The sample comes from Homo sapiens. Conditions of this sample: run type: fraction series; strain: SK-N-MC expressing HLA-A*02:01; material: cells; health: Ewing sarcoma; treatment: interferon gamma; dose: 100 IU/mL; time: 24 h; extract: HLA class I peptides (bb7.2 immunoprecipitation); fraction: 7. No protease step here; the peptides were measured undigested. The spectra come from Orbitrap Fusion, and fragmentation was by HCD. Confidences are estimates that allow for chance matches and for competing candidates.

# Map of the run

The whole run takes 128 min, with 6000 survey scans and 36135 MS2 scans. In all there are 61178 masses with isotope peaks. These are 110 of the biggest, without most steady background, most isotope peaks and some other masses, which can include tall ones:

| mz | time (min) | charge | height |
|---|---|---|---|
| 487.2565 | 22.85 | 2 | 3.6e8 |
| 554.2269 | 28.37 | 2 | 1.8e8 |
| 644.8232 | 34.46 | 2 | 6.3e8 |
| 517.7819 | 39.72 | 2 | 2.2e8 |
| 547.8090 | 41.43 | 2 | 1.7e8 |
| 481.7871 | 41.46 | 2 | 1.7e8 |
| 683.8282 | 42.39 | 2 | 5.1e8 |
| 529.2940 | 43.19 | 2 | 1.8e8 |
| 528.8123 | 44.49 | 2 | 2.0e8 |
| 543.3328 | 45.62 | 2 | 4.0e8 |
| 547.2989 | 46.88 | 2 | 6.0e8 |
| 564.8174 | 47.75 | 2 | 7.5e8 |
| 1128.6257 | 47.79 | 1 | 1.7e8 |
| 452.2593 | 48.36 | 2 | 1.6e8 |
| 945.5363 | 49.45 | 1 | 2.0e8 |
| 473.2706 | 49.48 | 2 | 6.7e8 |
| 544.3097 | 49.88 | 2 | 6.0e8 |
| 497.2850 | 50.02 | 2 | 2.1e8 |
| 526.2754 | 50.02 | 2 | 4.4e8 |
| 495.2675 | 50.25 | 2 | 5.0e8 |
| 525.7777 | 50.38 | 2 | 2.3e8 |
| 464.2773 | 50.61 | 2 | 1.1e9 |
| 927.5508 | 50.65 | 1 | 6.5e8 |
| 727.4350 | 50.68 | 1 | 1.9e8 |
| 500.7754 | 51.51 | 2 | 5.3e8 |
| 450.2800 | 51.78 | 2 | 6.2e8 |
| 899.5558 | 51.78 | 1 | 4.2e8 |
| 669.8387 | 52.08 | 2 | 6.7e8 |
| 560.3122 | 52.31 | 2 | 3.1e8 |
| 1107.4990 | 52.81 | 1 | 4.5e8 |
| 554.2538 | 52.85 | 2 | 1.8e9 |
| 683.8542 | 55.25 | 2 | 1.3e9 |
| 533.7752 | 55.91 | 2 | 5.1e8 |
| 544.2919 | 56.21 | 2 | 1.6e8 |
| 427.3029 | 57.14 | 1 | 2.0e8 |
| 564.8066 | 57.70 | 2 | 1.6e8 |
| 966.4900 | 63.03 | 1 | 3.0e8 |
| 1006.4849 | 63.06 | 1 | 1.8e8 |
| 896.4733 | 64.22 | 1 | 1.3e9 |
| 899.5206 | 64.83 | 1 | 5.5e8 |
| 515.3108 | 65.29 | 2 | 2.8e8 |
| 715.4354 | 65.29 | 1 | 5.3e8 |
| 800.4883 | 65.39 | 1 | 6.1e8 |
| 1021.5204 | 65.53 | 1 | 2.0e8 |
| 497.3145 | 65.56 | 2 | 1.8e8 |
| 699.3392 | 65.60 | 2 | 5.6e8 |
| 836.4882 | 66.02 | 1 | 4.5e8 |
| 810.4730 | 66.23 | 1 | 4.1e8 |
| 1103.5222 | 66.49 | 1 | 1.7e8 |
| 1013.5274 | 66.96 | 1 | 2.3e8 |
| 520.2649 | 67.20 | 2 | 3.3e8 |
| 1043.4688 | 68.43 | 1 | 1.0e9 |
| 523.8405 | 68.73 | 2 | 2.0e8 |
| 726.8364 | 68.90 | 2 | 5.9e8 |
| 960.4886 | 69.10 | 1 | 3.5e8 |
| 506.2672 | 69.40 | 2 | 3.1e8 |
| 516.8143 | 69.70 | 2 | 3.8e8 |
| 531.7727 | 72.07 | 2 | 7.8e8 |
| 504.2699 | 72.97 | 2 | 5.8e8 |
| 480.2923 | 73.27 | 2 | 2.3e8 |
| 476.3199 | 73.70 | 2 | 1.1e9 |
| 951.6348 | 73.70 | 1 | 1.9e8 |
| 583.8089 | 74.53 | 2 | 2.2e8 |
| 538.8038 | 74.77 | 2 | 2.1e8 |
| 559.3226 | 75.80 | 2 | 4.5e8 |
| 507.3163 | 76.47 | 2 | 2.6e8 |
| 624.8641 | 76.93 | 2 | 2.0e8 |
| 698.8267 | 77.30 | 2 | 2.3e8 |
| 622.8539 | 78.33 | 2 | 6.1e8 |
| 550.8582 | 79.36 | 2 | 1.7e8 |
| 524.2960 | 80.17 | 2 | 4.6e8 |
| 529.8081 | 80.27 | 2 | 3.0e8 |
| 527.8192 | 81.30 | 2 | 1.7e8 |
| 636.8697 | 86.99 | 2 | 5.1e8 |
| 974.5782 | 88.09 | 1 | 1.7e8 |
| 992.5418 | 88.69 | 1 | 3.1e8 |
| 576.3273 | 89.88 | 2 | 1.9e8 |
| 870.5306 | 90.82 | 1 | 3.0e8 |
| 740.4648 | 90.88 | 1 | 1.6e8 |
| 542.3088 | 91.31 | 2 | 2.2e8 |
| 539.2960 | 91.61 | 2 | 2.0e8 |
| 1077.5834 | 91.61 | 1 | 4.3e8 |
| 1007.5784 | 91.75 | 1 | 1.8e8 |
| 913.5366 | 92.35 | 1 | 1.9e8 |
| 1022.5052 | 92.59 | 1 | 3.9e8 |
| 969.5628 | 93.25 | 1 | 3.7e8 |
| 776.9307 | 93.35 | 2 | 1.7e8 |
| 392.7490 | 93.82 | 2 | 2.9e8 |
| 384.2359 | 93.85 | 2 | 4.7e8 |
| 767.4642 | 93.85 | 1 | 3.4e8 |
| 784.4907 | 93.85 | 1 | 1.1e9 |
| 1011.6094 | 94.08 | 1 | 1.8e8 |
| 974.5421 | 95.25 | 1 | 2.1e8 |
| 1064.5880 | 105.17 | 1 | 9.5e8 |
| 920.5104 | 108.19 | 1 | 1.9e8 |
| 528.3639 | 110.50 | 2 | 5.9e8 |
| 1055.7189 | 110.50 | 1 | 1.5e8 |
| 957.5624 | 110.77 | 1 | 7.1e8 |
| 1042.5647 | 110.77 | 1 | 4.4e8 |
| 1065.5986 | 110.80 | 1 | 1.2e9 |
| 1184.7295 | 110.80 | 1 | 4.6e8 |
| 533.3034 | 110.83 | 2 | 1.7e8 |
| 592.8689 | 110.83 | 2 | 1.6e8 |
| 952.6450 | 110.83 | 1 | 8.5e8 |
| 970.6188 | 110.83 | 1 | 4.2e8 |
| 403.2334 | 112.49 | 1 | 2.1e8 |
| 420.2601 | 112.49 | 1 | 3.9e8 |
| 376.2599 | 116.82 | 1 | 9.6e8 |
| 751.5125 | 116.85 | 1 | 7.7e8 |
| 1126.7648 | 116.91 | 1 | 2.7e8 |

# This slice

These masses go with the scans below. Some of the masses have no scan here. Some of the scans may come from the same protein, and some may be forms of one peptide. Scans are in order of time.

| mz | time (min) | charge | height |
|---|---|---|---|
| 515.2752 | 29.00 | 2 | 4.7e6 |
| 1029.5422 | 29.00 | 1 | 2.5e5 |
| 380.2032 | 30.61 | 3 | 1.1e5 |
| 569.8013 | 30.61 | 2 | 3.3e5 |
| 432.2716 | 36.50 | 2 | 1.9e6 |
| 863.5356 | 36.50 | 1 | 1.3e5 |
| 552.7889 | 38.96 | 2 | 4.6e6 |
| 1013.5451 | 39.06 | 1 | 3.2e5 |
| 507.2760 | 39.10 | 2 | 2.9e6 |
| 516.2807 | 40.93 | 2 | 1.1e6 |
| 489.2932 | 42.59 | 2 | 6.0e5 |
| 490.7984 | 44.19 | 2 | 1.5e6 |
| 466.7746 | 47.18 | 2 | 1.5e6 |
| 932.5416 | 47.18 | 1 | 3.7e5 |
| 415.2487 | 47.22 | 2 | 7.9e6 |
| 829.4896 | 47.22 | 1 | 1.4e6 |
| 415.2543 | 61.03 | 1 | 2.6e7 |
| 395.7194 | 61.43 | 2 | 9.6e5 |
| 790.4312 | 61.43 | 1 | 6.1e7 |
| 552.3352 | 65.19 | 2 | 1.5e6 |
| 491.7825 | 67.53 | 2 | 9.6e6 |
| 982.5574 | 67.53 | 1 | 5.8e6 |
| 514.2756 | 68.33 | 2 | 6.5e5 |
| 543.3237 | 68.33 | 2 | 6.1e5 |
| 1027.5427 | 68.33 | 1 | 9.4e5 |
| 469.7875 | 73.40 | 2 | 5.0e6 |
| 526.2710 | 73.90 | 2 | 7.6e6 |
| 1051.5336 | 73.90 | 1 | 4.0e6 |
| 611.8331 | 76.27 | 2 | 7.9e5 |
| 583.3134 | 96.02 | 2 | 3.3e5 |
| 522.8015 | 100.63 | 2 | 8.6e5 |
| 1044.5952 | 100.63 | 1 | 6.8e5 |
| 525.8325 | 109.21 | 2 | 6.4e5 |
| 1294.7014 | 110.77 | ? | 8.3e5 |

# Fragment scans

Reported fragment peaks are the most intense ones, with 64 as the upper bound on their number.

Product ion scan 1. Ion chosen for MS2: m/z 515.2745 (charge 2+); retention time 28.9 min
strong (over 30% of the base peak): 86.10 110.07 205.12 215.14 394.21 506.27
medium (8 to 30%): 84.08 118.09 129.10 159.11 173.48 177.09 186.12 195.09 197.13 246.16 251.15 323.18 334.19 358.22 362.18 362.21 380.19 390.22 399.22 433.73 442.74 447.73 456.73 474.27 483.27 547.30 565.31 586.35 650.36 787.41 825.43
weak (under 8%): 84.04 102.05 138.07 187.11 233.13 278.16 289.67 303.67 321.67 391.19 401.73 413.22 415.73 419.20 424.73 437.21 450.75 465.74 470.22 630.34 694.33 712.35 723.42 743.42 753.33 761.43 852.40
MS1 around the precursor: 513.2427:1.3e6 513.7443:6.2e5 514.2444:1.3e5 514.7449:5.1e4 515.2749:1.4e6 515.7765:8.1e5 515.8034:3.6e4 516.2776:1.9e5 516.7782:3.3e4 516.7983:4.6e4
Top candidate: ELHGKM[+15.9949]ISV
Reliability: confident, 99%
Fragment assignments: 84.04 -> E-H2O immonium, 84.08 -> K-NH3 immonium, 86.10 -> L/I immonium, 102.05 -> a1, 110.07 -> H immonium, 118.09 -> y1, 186.12 -> int(GK), 187.11 -> y2-H2O, 195.09 -> int(HG), 205.12 -> y2, 215.14 -> a2, 251.15 -> int(LH), 323.18 -> int(HGK), 362.18 -> b3-H2O, 362.21 -> y7-CH4SO++, 380.19 -> b3, 394.21 -> y7++, 413.22 -> b7++, 419.20 -> b4-H2O, 437.21 -> b4, 447.73 -> b8-H2O++, 450.75 -> y8++, 456.73 -> b8++, 470.22 -> int(HGKM[+15.9949]), 483.27 -> parent-CH4SO++, 506.27 -> parent-H2O++, 547.30 -> b5-H2O, 565.31 -> b5, 586.35 -> y6-CH4SO, 650.36 -> y6, 694.33 -> b6-H2O, 712.35 -> b6, 723.42 -> y7-CH4SO, 761.43 -> b7-CH4SO, 787.41 -> y7, 825.43 -> b7

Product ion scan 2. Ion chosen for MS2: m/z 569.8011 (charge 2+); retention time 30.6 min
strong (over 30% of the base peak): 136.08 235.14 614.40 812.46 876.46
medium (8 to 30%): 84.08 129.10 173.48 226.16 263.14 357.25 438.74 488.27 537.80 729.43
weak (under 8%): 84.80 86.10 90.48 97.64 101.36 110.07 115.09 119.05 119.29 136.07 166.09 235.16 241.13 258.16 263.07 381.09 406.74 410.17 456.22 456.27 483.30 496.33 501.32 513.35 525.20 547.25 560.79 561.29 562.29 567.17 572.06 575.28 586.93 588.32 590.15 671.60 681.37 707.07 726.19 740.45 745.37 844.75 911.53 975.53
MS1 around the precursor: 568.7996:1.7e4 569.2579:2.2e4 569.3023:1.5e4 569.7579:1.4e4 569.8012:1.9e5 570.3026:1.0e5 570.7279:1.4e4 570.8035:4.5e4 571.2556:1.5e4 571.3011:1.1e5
Top candidate: YVM[+15.9949]DTRPKL
Reliability: confident, 99%
Fragment assignments: 84.08 -> K-NH3 immonium, 86.10 -> L/I immonium, 136.08 -> Y immonium, 226.16 -> int(PK), 235.14 -> a2, 258.16 -> int(TR), 263.07 -> int(M[+15.9949]D), 263.14 -> b2, 357.25 -> y3, 406.74 -> y7-CH4SO++, 410.17 -> b3, 438.74 -> y7++, 456.27 -> y8-CH4SO++, 483.30 -> int(TRPK), 488.27 -> y8++, 496.33 -> y4-NH3, 513.35 -> y4, 525.20 -> b4, 537.80 -> parent-CH4SO++, 560.79 -> parent-H2O++, 561.29 -> parent-H2O++ isotope, 614.40 -> y5, 729.43 -> y6, 812.46 -> y7-CH4SO, 876.46 -> y7, 911.53 -> y8-CH4SO, 975.53 -> y8

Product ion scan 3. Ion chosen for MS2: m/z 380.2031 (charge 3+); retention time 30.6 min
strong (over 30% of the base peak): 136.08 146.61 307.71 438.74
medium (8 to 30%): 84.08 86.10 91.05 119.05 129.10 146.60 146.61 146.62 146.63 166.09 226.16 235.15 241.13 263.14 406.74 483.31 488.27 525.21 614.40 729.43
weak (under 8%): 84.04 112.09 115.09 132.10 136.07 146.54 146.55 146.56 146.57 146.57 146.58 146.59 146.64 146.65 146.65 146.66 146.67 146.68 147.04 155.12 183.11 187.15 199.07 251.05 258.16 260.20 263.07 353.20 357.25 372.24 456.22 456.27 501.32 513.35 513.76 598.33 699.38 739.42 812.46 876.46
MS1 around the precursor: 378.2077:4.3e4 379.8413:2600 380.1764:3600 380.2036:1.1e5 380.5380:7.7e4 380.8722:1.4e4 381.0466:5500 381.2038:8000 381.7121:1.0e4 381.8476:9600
The same neutral mass as scan 2, in a different charge state and at about the same time. The peaks in common include that scan's b4, y3, y4, y5, y6, y7, y7++ and y8++.
Top candidate: YVM[+15.9949]DTRPKL
Reliability: confident, 99%
Fragment assignments: 84.08 -> K-NH3 immonium, 86.10 -> L/I immonium, 112.09 -> R-NH3 immonium, 132.10 -> y1, 136.08 -> Y immonium, 226.16 -> int(PK), 235.15 -> a2, 258.16 -> int(TR), 260.20 -> y2, 263.07 -> int(M[+15.9949]D), 263.14 -> b2, 307.71 -> y5++, 357.25 -> y3, 406.74 -> y7-CH4SO++, 438.74 -> y7++, 456.27 -> y8-CH4SO++, 483.31 -> int(TRPK), 488.27 -> y8++, 513.35 -> y4, 525.21 -> b4, 614.40 -> y5, 729.43 -> y6, 812.46 -> y7-CH4SO, 876.46 -> y7

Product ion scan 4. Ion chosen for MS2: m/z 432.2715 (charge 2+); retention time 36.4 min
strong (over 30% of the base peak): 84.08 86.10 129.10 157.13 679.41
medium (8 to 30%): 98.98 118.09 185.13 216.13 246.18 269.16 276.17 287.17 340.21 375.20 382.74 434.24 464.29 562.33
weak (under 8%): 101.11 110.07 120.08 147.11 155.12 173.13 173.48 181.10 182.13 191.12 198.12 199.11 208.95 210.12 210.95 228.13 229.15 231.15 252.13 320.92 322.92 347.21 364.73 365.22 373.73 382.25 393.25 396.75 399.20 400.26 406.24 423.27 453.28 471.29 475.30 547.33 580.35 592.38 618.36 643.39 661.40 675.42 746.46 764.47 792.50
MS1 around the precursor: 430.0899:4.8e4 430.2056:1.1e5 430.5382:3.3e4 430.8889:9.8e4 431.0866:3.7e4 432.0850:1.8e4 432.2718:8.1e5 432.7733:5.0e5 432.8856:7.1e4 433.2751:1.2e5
Top candidate: ALSKAFKV
Reliability: confident, 99%
Fragment assignments: 84.08 -> K-NH3 immonium, 86.10 -> L/I immonium, 101.11 -> K immonium, 118.09 -> y1, 120.08 -> F immonium, 157.13 -> a2, 185.13 -> b2, 198.12 -> int(SK-H2O), 216.13 -> int(SK), 229.15 -> y2-NH3, 246.18 -> y2, 269.16 -> int(SKA-H2O), 276.17 -> int(FK), 287.17 -> int(SKA), 340.21 -> y6++, 347.21 -> int(KAF), 364.73 -> b7-H2O++, 365.22 -> b7-NH3++, 373.73 -> b7++, 382.25 -> b4-H2O, 393.25 -> y3, 396.75 -> y7++, 400.26 -> b4, 423.27 -> parent-H2O++, 434.24 -> int(SKAF), 453.28 -> b5-H2O, 464.29 -> y4, 471.29 -> b5, 475.30 -> int(KAFK), 592.38 -> y5, 618.36 -> b6, 661.40 -> y6-H2O, 679.41 -> y6, 746.46 -> b7, 792.50 -> y7

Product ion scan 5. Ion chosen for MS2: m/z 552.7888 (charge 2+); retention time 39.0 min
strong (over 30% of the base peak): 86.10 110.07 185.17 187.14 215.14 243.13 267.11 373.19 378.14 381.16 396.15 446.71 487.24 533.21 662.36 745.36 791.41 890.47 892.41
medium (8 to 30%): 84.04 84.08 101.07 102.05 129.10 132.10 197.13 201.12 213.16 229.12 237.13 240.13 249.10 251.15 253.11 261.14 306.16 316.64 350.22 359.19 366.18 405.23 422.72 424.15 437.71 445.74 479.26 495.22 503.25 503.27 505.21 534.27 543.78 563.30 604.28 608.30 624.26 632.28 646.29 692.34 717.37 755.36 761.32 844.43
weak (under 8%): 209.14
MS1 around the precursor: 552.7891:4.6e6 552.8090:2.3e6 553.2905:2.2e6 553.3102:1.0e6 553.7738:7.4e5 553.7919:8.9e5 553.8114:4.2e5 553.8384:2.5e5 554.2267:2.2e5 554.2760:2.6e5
Top candidate: VLHEEHVEL
Reliability: confident, 99%
Fragment assignments: 84.04 -> E-H2O immonium, 86.10 -> L/I immonium, 102.05 -> E immonium, 110.07 -> H immonium, 132.10 -> y1, 185.17 -> a2, 201.12 -> int(VE-CO), 209.14 -> int(HV-CO), 213.16 -> b2, 229.12 -> int(VE), 237.13 -> int(HV), 240.13 -> b4++, 243.13 -> y2-H2O, 249.10 -> int(HE-H2O), 251.15 -> int(LH), 261.14 -> y2, 267.11 -> int(HE), 350.22 -> b3, 366.18 -> int(EHV), 373.19 -> b6++, 378.14 -> int(HEE-H2O), 396.15 -> int(HEE), 422.72 -> b7++, 437.71 -> y7-H2O++, 446.71 -> y7++, 479.26 -> b4, 487.24 -> b8++, 495.22 -> int(EEHV), 503.25 -> y8++, 533.21 -> int(HEEH), 543.78 -> parent-H2O++, 608.30 -> b5, 717.37 -> a6, 745.36 -> b6, 755.36 -> y6, 844.43 -> b7, 892.41 -> y7
Probable co-eluting peptide: TLVEKEMRV, 2+, precursor 552.81. Ions: 215.14 -> b2, 405.23 -> y3, 534.27 -> y4, 662.36 -> y5, 791.41 -> y6, 890.47 -> y7

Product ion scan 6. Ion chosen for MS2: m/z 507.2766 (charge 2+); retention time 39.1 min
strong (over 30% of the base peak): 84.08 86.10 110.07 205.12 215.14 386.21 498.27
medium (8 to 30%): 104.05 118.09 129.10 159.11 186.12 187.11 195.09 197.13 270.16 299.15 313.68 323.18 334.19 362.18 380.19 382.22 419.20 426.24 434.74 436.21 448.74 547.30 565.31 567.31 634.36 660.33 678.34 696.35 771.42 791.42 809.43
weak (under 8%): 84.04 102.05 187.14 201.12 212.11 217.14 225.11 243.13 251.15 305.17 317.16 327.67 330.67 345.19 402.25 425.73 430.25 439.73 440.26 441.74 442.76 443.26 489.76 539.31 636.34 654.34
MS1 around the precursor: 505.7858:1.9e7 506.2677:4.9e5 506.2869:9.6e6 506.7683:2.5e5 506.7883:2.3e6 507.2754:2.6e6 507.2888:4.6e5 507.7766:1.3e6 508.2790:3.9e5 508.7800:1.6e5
Against scan 1, the neutral mass is about 16.00 Da lighter. Recurring here: that scan's b3, b5, y1 and y2. Moved by the same mass, divided by the ion's charge: scan 1's b6 to 696.35, b7 to 809.43, b8++ to 448.74, y6 to 634.36, y7 to 771.42.
Top candidate: ELHGKMISV
Reliability: confident, 99%
Fragment assignments: 84.04 -> E-H2O immonium, 84.08 -> K-NH3 immonium, 86.10 -> L/I immonium, 102.05 -> a1, 104.05 -> M immonium, 110.07 -> H immonium, 118.09 -> y1, 186.12 -> int(GK), 187.11 -> y2-H2O, 195.09 -> int(HG), 201.12 -> int(IS), 205.12 -> y2, 215.14 -> a2, 243.13 -> b2, 251.15 -> int(LH), 317.16 -> int(GKM), 323.18 -> int(HGK), 362.18 -> b3-H2O, 380.19 -> b3, 386.21 -> y7++, 419.20 -> b4-H2O, 430.25 -> int(GKMI), 439.73 -> b8-H2O++, 442.76 -> y8++, 448.74 -> b8++, 498.27 -> parent-H2O++, 547.30 -> b5-H2O, 565.31 -> b5, 634.36 -> y6, 678.34 -> b6-H2O, 696.35 -> b6, 771.42 -> y7, 791.42 -> b7-H2O, 809.43 -> b7

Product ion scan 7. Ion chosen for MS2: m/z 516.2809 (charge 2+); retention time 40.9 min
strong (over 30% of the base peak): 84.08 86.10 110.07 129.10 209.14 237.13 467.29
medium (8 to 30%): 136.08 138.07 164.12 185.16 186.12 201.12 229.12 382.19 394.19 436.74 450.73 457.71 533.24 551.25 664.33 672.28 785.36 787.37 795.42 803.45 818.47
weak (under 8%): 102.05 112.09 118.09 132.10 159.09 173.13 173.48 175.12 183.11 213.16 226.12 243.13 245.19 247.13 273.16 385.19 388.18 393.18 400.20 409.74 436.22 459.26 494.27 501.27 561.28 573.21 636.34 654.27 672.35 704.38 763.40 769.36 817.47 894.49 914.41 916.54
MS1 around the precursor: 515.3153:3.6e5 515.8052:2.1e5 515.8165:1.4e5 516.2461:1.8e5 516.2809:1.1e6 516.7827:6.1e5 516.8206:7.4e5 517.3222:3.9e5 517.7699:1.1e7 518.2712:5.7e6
Top candidate: HVYSGKDLI
Reliability: confident, 99%
Fragment assignments: 84.08 -> K-NH3 immonium, 86.10 -> L/I immonium, 110.07 -> H immonium, 132.10 -> y1, 136.08 -> Y immonium, 186.12 -> int(GK), 201.12 -> int(DL-CO), 209.14 -> a2, 229.12 -> int(DL), 237.13 -> b2, 245.19 -> y2, 273.16 -> int(SGK), 382.19 -> b3-H2O, 385.19 -> b7-H2O++, 388.18 -> int(SGKD), 394.19 -> b7++, 400.20 -> b3, 436.22 -> int(YSGK), 450.73 -> b8++, 672.35 -> b6, 769.36 -> b7-H2O, 787.37 -> b7, 795.42 -> y7, 894.49 -> y8

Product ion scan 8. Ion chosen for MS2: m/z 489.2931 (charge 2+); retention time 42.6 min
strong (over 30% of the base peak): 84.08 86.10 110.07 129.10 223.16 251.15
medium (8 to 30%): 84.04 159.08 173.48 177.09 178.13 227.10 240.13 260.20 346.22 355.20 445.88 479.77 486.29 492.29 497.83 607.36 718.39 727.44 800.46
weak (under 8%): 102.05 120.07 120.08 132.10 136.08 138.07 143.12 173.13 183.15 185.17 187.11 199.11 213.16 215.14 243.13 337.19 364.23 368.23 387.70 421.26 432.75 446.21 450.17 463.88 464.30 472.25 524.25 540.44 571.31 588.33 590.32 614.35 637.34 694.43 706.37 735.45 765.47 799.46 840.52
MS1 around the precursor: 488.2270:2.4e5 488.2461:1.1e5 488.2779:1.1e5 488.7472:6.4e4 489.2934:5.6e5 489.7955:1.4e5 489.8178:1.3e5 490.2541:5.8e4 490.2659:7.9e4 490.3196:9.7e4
Top candidate: HLIGAPEKI
Reliability: confident, 99%
Fragment assignments: 84.04 -> E-H2O immonium, 84.08 -> K-NH3 immonium, 86.10 -> L/I immonium, 102.05 -> E immonium, 110.07 -> H immonium, 132.10 -> y1, 199.11 -> int(PE-CO), 223.16 -> a2, 227.10 -> int(PE), 251.15 -> b2, 260.20 -> y2, 337.19 -> int(PEK-H2O), 346.22 -> b3-H2O, 355.20 -> int(PEK), 364.23 -> b3, 421.26 -> b4, 464.30 -> a5, 486.29 -> y4, 492.29 -> b5, 614.35 -> y6, 718.39 -> b7, 727.44 -> y7, 840.52 -> y8

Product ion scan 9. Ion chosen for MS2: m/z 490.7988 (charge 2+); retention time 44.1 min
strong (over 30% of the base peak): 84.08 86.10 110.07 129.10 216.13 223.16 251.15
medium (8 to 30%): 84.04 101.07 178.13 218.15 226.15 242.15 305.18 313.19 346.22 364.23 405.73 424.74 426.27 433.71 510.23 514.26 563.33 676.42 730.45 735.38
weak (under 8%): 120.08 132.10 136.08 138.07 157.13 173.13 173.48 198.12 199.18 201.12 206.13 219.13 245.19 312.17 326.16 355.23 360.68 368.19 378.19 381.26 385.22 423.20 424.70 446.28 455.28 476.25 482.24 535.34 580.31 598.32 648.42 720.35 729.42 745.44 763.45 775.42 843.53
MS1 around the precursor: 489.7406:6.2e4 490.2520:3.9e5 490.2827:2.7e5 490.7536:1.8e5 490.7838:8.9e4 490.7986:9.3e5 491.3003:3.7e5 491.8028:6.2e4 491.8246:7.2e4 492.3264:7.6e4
Top candidate: HLLQAISKA
Reliability: confident, 99%
Fragment assignments: 84.04 -> Q-NH3 immonium, 84.08 -> K-NH3 immonium, 86.10 -> L/I immonium, 101.07 -> Q immonium, 110.07 -> H immonium, 198.12 -> int(SK-H2O), 201.12 -> y2-NH3, 216.13 -> int(SK), 218.15 -> y2, 223.16 -> a2, 242.15 -> int(LQ), 251.15 -> b2, 305.18 -> y3, 313.19 -> int(LQA), 346.22 -> b3-H2O, 355.23 -> int(LLQ), 364.23 -> b3, 426.27 -> int(LLQA), 446.28 -> b8++, 535.34 -> a5, 563.33 -> b5, 648.42 -> a6, 676.42 -> b6, 730.45 -> y7, 745.44 -> b7-H2O, 763.45 -> b7, 843.53 -> y8

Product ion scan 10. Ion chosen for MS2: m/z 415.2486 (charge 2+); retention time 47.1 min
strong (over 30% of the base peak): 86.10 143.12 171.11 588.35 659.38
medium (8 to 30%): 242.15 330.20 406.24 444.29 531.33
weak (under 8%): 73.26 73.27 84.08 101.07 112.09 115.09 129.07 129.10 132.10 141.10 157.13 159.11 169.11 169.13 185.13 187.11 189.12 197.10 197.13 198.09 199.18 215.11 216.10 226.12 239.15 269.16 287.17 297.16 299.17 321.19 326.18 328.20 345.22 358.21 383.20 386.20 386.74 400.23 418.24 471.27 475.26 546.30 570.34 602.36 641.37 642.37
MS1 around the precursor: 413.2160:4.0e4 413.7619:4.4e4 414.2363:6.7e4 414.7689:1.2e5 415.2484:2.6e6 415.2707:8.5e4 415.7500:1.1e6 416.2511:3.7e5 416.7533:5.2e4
Top candidate: GLAGSVRGL
Reliability: confident, 99%
Fragment assignments: 86.10 -> L/I immonium, 101.07 -> int(AG-CO), 112.09 -> R-NH3 immonium, 129.07 -> int(AG), 132.10 -> y1, 143.12 -> a2, 157.13 -> int(LA-CO), 159.11 -> int(SV-CO), 171.11 -> b2, 185.13 -> int(LA), 187.11 -> int(SV), 189.12 -> y2, 198.09 -> int(AGS-H2O), 216.10 -> int(AGS), 242.15 -> b3, 299.17 -> b4, 321.19 -> b7++, 328.20 -> y3-NH3, 330.20 -> y7++, 345.22 -> y3, 358.21 -> a5, 386.20 -> b5, 386.74 -> y8++, 400.23 -> int(GSVR), 406.24 -> parent-H2O++, 444.29 -> y4, 531.33 -> y5, 570.34 -> y6-H2O, 588.35 -> y6, 641.37 -> b7, 659.38 -> y7

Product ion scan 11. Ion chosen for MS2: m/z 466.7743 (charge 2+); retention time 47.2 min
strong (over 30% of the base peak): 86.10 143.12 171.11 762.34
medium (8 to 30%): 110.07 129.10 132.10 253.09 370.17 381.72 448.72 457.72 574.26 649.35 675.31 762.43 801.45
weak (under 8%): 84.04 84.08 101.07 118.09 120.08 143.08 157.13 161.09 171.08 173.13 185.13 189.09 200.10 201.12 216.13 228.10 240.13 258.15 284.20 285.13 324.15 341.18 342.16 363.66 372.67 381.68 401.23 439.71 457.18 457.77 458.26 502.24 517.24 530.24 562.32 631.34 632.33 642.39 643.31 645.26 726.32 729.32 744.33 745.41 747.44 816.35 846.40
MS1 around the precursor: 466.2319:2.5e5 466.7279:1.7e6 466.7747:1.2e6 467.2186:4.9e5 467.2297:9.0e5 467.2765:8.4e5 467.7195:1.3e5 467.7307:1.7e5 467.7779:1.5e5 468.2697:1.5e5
Top candidate: GLLSKSSQI
Reliability: probable, 95%
Fragment assignments: 84.04 -> Q-NH3 immonium, 84.08 -> K-NH3 immonium, 86.10 -> L/I immonium, 101.07 -> Q immonium, 132.10 -> y1, 143.12 -> a2, 171.11 -> b2, 173.13 -> int(LS-CO), 201.12 -> int(LS), 216.13 -> int(SK), 284.20 -> b3, 381.72 -> y7++, 401.23 -> b8++, 457.77 -> parent-H2O++, 458.26 -> parent-NH3++, 562.32 -> y5, 631.34 -> y6-H2O, 632.33 -> y6-NH3, 649.35 -> y6, 745.41 -> y7-NH3, 762.43 -> y7, 801.45 -> b8

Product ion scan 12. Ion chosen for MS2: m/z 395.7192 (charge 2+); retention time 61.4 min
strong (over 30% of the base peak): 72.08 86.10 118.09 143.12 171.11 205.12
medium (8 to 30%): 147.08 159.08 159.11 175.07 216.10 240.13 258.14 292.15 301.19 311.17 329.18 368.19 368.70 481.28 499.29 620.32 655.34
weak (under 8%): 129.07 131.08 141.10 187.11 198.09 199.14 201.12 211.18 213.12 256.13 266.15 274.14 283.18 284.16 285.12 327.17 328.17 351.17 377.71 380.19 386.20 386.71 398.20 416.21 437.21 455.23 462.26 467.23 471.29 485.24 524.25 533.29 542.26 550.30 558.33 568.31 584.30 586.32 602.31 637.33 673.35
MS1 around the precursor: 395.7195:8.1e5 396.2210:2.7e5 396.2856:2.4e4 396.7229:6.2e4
Top candidate: GLSAGLSSV
Reliability: confident, 99%
Fragment assignments: 72.08 -> V immonium, 86.10 -> L/I immonium, 118.09 -> y1, 129.07 -> int(AG), 131.08 -> int(SA-CO), 143.12 -> a2, 147.08 -> int(SS-CO), 159.08 -> int(SA), 171.11 -> b2, 175.07 -> int(SS), 187.11 -> y2-H2O, 198.09 -> int(SAG-H2O), 201.12 -> int(LS), 205.12 -> y2, 216.10 -> int(SAG), 240.13 -> b3-H2O, 258.14 -> b3, 274.14 -> y3-H2O, 292.15 -> y3, 301.19 -> a4, 311.17 -> b4-H2O, 329.18 -> b4, 368.19 -> b5-H2O, 386.20 -> b5, 386.71 -> parent-H2O++, 462.26 -> y5, 471.29 -> a6, 481.28 -> b6-H2O, 499.29 -> b6, 533.29 -> y6, 558.33 -> a7, 568.31 -> b7-H2O, 586.32 -> b7, 602.31 -> y7-H2O, 620.32 -> y7, 655.34 -> b8-H2O, 673.35 -> b8

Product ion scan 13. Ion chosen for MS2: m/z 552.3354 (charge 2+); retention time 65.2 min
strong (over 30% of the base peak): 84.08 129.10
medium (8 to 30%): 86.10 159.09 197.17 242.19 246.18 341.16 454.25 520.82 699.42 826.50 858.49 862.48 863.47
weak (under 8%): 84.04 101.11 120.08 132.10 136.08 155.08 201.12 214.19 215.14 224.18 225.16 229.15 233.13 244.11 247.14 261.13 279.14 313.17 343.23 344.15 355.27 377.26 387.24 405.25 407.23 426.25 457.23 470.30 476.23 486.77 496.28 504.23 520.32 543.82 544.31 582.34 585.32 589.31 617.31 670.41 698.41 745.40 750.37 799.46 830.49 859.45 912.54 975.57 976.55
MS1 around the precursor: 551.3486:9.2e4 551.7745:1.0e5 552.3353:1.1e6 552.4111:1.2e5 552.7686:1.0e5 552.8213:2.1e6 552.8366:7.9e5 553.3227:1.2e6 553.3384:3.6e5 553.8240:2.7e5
Top candidate: KIYPGWLKV
Reliability: confident, 99%
Fragment assignments: 84.08 -> K-NH3 immonium, 86.10 -> L/I immonium, 101.11 -> a1, 136.08 -> Y immonium, 159.09 -> W immonium, 214.19 -> a2, 224.18 -> b2-H2O, 225.16 -> b2-NH3, 229.15 -> y2-NH3, 242.19 -> b2, 246.18 -> y2, 341.16 -> int(PGW), 377.26 -> a3, 387.24 -> b3-H2O, 405.25 -> b3, 454.25 -> int(PGWL), 504.23 -> int(YPGW), 543.82 -> parent-NH3++, 582.34 -> int(PGWLK), 699.42 -> y6, 745.40 -> b6, 830.49 -> a7, 858.49 -> b7, 862.48 -> y7, 975.57 -> y8
Probable co-eluting peptide: KLLDDIKM[+15.9949]L, 2+, precursor 552.82. Ions: 132.10 -> y1, 279.14 -> y2, 355.27 -> b3, 407.23 -> y3, 470.30 -> b4, 520.32 -> y4, 585.32 -> b5, 698.41 -> b6, 750.37 -> y6, 826.50 -> b7

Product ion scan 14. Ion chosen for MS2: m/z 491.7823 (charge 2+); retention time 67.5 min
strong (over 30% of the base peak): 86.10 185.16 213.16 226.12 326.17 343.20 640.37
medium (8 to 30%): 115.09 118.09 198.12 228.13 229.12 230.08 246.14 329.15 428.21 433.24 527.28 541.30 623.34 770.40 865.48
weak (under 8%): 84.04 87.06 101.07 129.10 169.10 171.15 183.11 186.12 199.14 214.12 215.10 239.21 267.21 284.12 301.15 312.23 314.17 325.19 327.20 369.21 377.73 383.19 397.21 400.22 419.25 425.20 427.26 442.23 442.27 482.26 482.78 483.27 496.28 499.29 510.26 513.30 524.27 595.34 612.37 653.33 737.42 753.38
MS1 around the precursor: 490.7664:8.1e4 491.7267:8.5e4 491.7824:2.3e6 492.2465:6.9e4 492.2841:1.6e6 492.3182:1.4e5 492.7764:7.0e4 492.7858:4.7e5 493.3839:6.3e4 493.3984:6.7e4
Top candidate: IVVDNVPQV
Reliability: confident, 99%
Fragment assignments: 84.04 -> Q-NH3 immonium, 86.10 -> L/I immonium, 87.06 -> N immonium, 101.07 -> Q immonium, 118.09 -> y1, 171.15 -> int(VV-CO), 185.16 -> a2, 186.12 -> int(NV-CO), 198.12 -> int(PQ-CO), 199.14 -> int(VV), 213.16 -> b2, 214.12 -> int(NV), 215.10 -> int(VD), 226.12 -> int(PQ), 228.13 -> y2-H2O, 229.12 -> y2-NH3, 230.08 -> int(DN), 246.14 -> y2, 312.23 -> b3, 314.17 -> int(VVD), 325.19 -> y3-H2O, 326.17 -> y3-NH3, 329.15 -> int(VDN), 343.20 -> y3, 427.26 -> b4, 428.21 -> int(VVDN), 442.27 -> y4, 482.78 -> parent-H2O++, 483.27 -> parent-NH3++, 513.30 -> a5, 524.27 -> b5-NH3, 541.30 -> b5, 612.37 -> a6, 623.34 -> b6-NH3, 640.37 -> b6, 653.33 -> y6-H2O, 737.42 -> b7, 753.38 -> y7-NH3, 770.40 -> y7, 865.48 -> b8

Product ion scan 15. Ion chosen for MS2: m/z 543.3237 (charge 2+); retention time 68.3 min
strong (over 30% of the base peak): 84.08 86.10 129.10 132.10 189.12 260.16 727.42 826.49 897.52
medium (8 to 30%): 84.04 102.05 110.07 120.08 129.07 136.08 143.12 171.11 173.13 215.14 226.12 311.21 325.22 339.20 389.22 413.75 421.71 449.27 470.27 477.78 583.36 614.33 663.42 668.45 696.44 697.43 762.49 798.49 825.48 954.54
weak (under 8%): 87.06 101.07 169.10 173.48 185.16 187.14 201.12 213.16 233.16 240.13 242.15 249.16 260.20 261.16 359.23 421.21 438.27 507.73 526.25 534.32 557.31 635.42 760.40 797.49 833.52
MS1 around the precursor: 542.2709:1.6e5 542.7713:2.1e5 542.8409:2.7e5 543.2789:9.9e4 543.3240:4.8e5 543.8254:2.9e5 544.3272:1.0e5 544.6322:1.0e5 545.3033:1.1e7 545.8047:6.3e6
Top candidate: KIM[+15.9949]PAGLVAGL
Reliability: confident, 99%
Fragment assignments: 84.08 -> K-NH3 immonium, 86.10 -> L/I immonium, 101.07 -> int(AG-CO), 129.07 -> int(AG), 132.10 -> y1, 169.10 -> int(PA), 171.11 -> y2-H2O, 185.16 -> int(LV-CO), 189.12 -> y2, 213.16 -> int(LV), 226.12 -> int(PAG), 242.15 -> y3-H2O, 260.16 -> y3, 325.22 -> b3-CH4SO, 339.20 -> int(PAGL), 359.23 -> y4, 389.22 -> b3, 413.75 -> b8++, 438.27 -> int(PAGLV), 449.27 -> b9++, 477.78 -> b10++, 534.32 -> parent-H2O++, 557.31 -> b5, 614.33 -> b6, 663.42 -> b7-CH4SO, 697.43 -> y8, 727.42 -> b7, 762.49 -> b8-CH4SO, 798.49 -> a8, 826.49 -> b8, 833.52 -> b9-CH4SO, 897.52 -> b9, 954.54 -> b10
Probable co-eluting peptide: RAIELLEKL, 2+, precursor 542.84. Ions: 260.20 -> y2, 470.27 -> b4, 583.36 -> b5, 696.44 -> b6, 825.48 -> b7

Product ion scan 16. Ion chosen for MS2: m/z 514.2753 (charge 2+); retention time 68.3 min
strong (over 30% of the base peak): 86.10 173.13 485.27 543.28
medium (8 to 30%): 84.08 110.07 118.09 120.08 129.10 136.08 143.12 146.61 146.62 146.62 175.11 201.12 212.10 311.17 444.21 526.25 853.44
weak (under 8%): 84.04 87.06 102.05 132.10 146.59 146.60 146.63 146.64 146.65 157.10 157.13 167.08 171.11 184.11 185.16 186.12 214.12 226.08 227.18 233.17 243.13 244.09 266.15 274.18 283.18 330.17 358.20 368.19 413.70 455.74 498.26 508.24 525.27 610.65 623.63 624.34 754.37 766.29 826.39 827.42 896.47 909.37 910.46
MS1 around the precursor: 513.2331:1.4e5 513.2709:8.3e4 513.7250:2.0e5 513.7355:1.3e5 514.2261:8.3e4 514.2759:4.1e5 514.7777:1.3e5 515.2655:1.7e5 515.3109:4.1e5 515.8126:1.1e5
Top candidate: SLENVPNVGV
Reliability: confident, 99%
Fragment assignments: 84.04 -> E-H2O immonium, 86.10 -> L/I immonium, 87.06 -> N immonium, 102.05 -> E immonium, 118.09 -> y1, 157.10 -> y2-H2O, 173.13 -> a2, 175.11 -> y2, 184.11 -> int(PN-CO), 186.12 -> int(NV-CO), 201.12 -> b2, 212.10 -> int(PN), 214.12 -> int(NV), 226.08 -> int(EN-H2O), 243.13 -> int(LE), 244.09 -> int(EN), 274.18 -> y3, 311.17 -> int(NVP), 330.17 -> b3, 368.19 -> int(PNVG), 444.21 -> b4, 485.27 -> y5, 525.27 -> b5-H2O, 526.25 -> b5-NH3, 543.28 -> b5, 754.37 -> b7, 827.42 -> y8, 853.44 -> b8, 910.46 -> b9

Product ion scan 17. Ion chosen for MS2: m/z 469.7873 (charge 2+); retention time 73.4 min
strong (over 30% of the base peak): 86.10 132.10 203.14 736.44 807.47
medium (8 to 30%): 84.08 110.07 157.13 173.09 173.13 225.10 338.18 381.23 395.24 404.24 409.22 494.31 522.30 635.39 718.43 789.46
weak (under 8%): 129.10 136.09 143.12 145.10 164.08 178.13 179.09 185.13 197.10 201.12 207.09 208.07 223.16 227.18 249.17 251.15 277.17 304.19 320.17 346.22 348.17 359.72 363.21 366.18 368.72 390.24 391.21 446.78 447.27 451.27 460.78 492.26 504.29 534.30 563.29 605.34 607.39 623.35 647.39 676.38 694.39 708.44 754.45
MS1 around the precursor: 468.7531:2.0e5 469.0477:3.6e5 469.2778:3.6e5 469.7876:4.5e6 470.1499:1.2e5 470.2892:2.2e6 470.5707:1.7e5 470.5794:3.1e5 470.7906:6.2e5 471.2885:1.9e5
Top candidate: ALSHILTAL
Reliability: likely, 75%
Lower-ranked matches: LASHILTAL, unlikely, 15%
The evidence is split between these peptides.
Fragment assignments, taking the likeliest candidate: 86.10 -> L/I immonium, 110.07 -> H immonium, 132.10 -> y1, 145.10 -> int(TA-CO), 157.13 -> a2, 173.09 -> int(TA), 173.13 -> int(LS-CO), 185.13 -> b2, 197.10 -> int(SH-CO), 201.12 -> int(LS), 203.14 -> y2, 207.09 -> int(SH-H2O), 223.16 -> int(HI-CO), 225.10 -> int(SH), 227.18 -> int(IL), 251.15 -> int(HI), 304.19 -> y3, 320.17 -> int(LSH-H2O), 338.18 -> int(LSH), 359.72 -> b7-H2O++, 368.72 -> b7++, 381.23 -> a4, 391.21 -> b4-H2O, 395.24 -> b8-H2O++, 404.24 -> b8++, 409.22 -> b4, 451.27 -> int(LSHI), 460.78 -> parent-H2O++, 494.31 -> a5, 504.29 -> b5-H2O, 522.30 -> b5, 607.39 -> a6, 635.39 -> b6, 708.44 -> a7, 718.43 -> b7-H2O, 736.44 -> b7, 754.45 -> y7, 789.46 -> b8-H2O, 807.47 -> b8

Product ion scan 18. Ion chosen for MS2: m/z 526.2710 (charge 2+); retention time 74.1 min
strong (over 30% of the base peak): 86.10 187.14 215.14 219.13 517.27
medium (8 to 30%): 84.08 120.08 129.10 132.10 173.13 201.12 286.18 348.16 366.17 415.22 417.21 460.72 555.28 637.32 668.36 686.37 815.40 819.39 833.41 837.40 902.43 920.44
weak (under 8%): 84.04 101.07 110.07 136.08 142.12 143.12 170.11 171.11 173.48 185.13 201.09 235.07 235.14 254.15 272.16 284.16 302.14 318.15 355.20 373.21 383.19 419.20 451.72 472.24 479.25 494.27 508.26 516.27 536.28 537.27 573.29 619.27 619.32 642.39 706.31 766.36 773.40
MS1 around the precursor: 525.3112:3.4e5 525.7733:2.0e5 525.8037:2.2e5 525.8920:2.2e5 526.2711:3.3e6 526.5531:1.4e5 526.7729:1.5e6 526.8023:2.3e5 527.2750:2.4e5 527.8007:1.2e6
Top candidate: TLAETGLM[+15.9949]SL
Reliability: confident, 99%
Fragment assignments: 84.04 -> E-H2O immonium, 86.10 -> L/I immonium, 132.10 -> y1, 143.12 -> int(GL-CO), 171.11 -> int(GL), 185.13 -> int(LA), 187.14 -> a2, 201.09 -> int(AE), 201.12 -> y2-H2O, 215.14 -> b2, 219.13 -> y2, 235.07 -> int(M[+15.9949]S), 254.15 -> int(TGL-H2O), 272.16 -> int(TGL), 286.18 -> b3, 302.14 -> int(AET), 318.15 -> int(GLM[+15.9949]), 348.16 -> y3-H2O, 366.17 -> y3, 415.22 -> b4, 419.20 -> int(TGLM[+15.9949]), 479.25 -> y4, 494.27 -> parent-CH4SO++, 516.27 -> b5, 517.27 -> parent-H2O++, 536.28 -> y5, 555.28 -> b6-H2O, 573.29 -> b6, 619.32 -> y6-H2O, 637.32 -> y6, 668.36 -> b7-H2O, 686.37 -> b7, 766.36 -> y7, 773.40 -> y8-CH4SO, 815.40 -> b8-H2O, 819.39 -> y8-H2O, 833.41 -> b8, 837.40 -> y8, 902.43 -> b9-H2O, 920.44 -> b9

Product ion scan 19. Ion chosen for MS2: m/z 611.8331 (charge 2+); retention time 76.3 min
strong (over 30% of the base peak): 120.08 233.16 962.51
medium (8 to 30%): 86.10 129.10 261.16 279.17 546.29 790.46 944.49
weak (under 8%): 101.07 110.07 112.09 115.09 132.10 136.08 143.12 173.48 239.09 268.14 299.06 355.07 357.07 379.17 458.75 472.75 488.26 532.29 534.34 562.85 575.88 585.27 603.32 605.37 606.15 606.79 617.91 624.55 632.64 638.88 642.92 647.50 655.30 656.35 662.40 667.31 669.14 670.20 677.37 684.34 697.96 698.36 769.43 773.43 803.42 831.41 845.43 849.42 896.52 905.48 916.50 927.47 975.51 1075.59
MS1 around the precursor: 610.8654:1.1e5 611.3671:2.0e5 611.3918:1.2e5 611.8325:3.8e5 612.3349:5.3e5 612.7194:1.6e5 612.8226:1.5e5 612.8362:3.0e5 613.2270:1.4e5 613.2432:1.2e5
Top candidate: FLGDQQRVFL
Reliability: confident, 99%
Fragment assignments: 86.10 -> L/I immonium, 101.07 -> Q immonium, 112.09 -> R-NH3 immonium, 120.08 -> F immonium, 132.10 -> y1, 233.16 -> a2, 261.16 -> b2, 279.17 -> y2, 472.75 -> b8++, 534.34 -> y4, 546.29 -> b9++, 603.32 -> parent-NH3++, 662.40 -> y5, 773.43 -> y6-NH3, 790.46 -> y6, 845.43 -> b7, 905.48 -> y7, 916.50 -> a8, 927.47 -> b8-NH3, 944.49 -> b8, 962.51 -> y8, 1075.59 -> y9

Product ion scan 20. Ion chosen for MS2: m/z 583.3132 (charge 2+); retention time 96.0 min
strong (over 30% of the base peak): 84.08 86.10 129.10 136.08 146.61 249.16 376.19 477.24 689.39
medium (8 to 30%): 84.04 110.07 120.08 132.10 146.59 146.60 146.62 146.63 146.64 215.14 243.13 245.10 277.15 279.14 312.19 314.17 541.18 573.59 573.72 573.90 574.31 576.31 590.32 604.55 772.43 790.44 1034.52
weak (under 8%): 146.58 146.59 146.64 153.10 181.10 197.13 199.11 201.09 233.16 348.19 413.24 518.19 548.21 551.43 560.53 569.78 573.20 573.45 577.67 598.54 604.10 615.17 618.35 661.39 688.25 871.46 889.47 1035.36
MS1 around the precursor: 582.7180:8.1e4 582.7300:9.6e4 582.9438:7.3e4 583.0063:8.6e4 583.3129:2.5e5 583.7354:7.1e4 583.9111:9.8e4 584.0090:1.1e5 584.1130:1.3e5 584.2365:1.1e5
Top candidate: YLAELVTPM[+15.9949]L
Reliability: confident, 99%
Fragment assignments: 84.04 -> E-H2O immonium, 86.10 -> L/I immonium, 132.10 -> y1, 136.08 -> Y immonium, 181.10 -> int(TP-H2O), 199.11 -> int(TP), 201.09 -> int(AE), 215.14 -> y2-CH4SO, 243.13 -> int(EL), 245.10 -> int(PM[+15.9949]), 249.16 -> a2, 277.15 -> b2, 279.14 -> y2, 312.19 -> y3-CH4SO, 314.17 -> int(LAE), 348.19 -> b3, 376.19 -> y3, 413.24 -> y4-CH4SO, 477.24 -> b4, 574.31 -> parent-H2O++, 576.31 -> y5, 590.32 -> b5, 661.39 -> a6, 689.39 -> b6, 772.43 -> b7-H2O, 790.44 -> b7, 871.46 -> y8-H2O, 889.47 -> y8, 1034.52 -> b9

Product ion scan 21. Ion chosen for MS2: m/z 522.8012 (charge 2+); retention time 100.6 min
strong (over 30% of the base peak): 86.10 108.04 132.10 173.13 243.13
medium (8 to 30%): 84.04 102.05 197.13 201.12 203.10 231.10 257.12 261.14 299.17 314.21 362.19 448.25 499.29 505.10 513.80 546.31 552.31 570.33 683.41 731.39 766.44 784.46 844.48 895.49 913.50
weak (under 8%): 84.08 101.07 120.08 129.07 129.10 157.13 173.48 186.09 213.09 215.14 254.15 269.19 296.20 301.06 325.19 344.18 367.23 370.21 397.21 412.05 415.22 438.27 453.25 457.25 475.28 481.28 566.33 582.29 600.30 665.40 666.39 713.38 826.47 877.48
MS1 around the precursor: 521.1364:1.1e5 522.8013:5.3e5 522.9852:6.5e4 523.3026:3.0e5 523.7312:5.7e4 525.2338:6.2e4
Top candidate: SLIGQALTEI
Reliability: confident, 99%
Fragment assignments: 84.04 -> E-H2O immonium, 86.10 -> L/I immonium, 101.07 -> Q immonium, 102.05 -> E immonium, 132.10 -> y1, 173.13 -> a2, 186.09 -> int(GQ), 197.13 -> int(LT-H2O), 201.12 -> b2, 203.10 -> int(TE-CO), 213.09 -> int(TE-H2O), 215.14 -> int(LT), 231.10 -> int(TE), 243.13 -> y2-H2O, 257.12 -> int(GQA), 261.14 -> y2, 296.20 -> b3-H2O, 299.17 -> int(IGQ), 314.21 -> b3, 344.18 -> y3-H2O, 362.19 -> y3, 370.21 -> int(IGQA), 415.22 -> int(ALTE), 475.28 -> y4, 481.28 -> b5-H2O, 499.29 -> b5, 513.80 -> parent-H2O++, 546.31 -> y5, 552.31 -> b6-H2O, 570.33 -> b6, 665.40 -> b7-H2O, 666.39 -> b7-NH3, 683.41 -> b7, 713.38 -> y7-H2O, 731.39 -> y7, 766.44 -> b8-H2O, 784.46 -> b8, 826.47 -> y8-H2O, 844.48 -> y8, 895.49 -> b9-H2O, 913.50 -> b9

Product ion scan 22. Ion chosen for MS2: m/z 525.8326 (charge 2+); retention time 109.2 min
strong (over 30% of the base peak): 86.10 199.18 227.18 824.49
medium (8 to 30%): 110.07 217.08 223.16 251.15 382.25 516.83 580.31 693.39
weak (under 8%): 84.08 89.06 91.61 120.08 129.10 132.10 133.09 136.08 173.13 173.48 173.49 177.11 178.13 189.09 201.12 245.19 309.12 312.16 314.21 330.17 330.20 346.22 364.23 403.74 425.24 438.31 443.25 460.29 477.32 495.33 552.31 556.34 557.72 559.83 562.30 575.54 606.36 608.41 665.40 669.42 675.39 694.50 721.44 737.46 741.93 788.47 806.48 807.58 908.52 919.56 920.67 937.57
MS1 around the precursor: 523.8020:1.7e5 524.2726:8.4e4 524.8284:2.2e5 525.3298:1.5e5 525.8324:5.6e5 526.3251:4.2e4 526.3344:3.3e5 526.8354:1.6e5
Top candidate: LLSEILHLL
Reliability: confident, 99%
Fragment assignments: 86.10 -> L/I immonium, 110.07 -> H immonium, 132.10 -> y1, 173.13 -> int(LS-CO), 189.09 -> int(SE-CO), 199.18 -> a2, 201.12 -> int(LS), 217.08 -> int(SE), 223.16 -> int(LH-CO), 227.18 -> b2, 245.19 -> y2, 251.15 -> int(LH), 312.16 -> int(LSE-H2O), 314.21 -> b3, 330.17 -> int(LSE), 364.23 -> y3-H2O, 382.25 -> y3, 403.74 -> b7++, 425.24 -> b4-H2O, 443.25 -> b4, 460.29 -> b8++, 477.32 -> y4-H2O, 495.33 -> y4, 516.83 -> parent-H2O++, 556.34 -> b5, 608.41 -> y5, 669.42 -> b6, 737.46 -> y6, 788.47 -> b7-H2O, 806.48 -> b7, 824.49 -> y7, 919.56 -> b8, 937.57 -> y8

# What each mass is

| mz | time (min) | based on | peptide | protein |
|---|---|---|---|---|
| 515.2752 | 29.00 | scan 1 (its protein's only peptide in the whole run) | ELHGKM[+15.9949]ISV | SAFB (rests on one peptide) |
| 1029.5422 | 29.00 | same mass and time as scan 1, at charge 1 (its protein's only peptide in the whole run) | ELHGKM[+15.9949]ISV | SAFB (rests on one peptide) |
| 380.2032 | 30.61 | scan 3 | YVM[+15.9949]DTRPKL | MTMR6 |
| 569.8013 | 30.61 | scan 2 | YVM[+15.9949]DTRPKL | MTMR6 |
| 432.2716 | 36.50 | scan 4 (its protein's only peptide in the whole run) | ALSKAFKV | HYOU1 (rests on one peptide) |
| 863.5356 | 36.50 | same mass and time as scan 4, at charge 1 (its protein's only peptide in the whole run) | ALSKAFKV | HYOU1 (rests on one peptide) |
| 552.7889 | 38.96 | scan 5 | VLHEEHVEL | BLVRA |
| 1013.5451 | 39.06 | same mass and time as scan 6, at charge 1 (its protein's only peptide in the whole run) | ELHGKMISV | SAFB (rests on one peptide) |
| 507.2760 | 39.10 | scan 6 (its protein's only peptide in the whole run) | ELHGKMISV | SAFB (rests on one peptide) |
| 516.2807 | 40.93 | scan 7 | HVYSGKDLI | DDX21 |
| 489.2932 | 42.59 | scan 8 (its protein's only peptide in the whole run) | HLIGAPEKI | VPS13D (rests on one peptide) |
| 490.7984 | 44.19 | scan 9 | HLLQAISKA | MTMR6 |
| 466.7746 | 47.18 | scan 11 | GLLSKSSQI | KDM3A |
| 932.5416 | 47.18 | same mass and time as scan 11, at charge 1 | GLLSKSSQI | KDM3A |
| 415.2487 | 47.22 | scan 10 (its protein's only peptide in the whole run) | GLAGSVRGL | WDR74 (rests on one peptide) |
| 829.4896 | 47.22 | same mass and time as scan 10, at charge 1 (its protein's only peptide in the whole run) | GLAGSVRGL | WDR74 (rests on one peptide) |
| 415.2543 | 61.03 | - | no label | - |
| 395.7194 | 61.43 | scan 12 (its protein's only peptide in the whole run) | GLSAGLSSV | FANCF (rests on one peptide) |
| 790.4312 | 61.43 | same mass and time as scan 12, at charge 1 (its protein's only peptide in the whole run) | GLSAGLSSV | FANCF (rests on one peptide) |
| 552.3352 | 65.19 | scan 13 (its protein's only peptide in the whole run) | KIYPGWLKV | DGKQ (rests on one peptide) |
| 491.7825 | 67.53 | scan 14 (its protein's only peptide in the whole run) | IVVDNVPQV | EIF3B (rests on one peptide) |
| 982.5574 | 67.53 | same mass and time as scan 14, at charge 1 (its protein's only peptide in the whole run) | IVVDNVPQV | EIF3B (rests on one peptide) |
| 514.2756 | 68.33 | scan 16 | SLENVPNVGV | BLVRA |
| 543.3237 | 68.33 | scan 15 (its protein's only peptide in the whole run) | KIM[+15.9949]PAGLVAGL | TMEM14A (rests on one peptide) |
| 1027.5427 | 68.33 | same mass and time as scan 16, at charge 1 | SLENVPNVGV | BLVRA |
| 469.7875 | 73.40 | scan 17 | ALSHILTAL (uncertain) | - |
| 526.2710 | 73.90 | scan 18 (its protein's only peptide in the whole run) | TLAETGLM[+15.9949]SL | TP53I11 (rests on one peptide) |
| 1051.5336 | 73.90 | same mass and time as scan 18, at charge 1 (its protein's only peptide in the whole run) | TLAETGLM[+15.9949]SL | TP53I11 (rests on one peptide) |
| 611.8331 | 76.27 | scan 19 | FLGDQQRVFL | KDM3A |
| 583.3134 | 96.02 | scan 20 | YLAELVTPM[+15.9949]L | EIF4G3 |
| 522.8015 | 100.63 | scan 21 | SLIGQALTEI | TTC28 |
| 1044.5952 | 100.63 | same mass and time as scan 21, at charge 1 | SLIGQALTEI | TTC28 |
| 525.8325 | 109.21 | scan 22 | LLSEILHLL | EIF4G3 |
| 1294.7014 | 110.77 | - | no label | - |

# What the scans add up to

- Scans 2, 3 and 9: 2 peptides of Phosphatidylinositol-3,5-bisphosphate 3-phosphatase MTMR6 (MTMR6, Q9Y217). These scans cover residues 219-227 and 235-243 of its 621 residues.
- Scans 5 and 16: 2 peptides of Biliverdin reductase A (BLVRA, P53004). These scans cover residues 120-128 and 237-246 of its 296 residues.
- Scans 11 and 19: 2 peptides of Lysine-specific demethylase 3A (KDM3A, Q9Y4C1). These scans cover residues 133-142 and 367-375 of its 1321 residues.
- Scans 20 and 22: 2 peptides of Eukaryotic translation initiation factor 4 gamma 3 (EIF4G3, O43432). These scans cover residues 1319-1328 and 1355-1363 of its 1585 residues.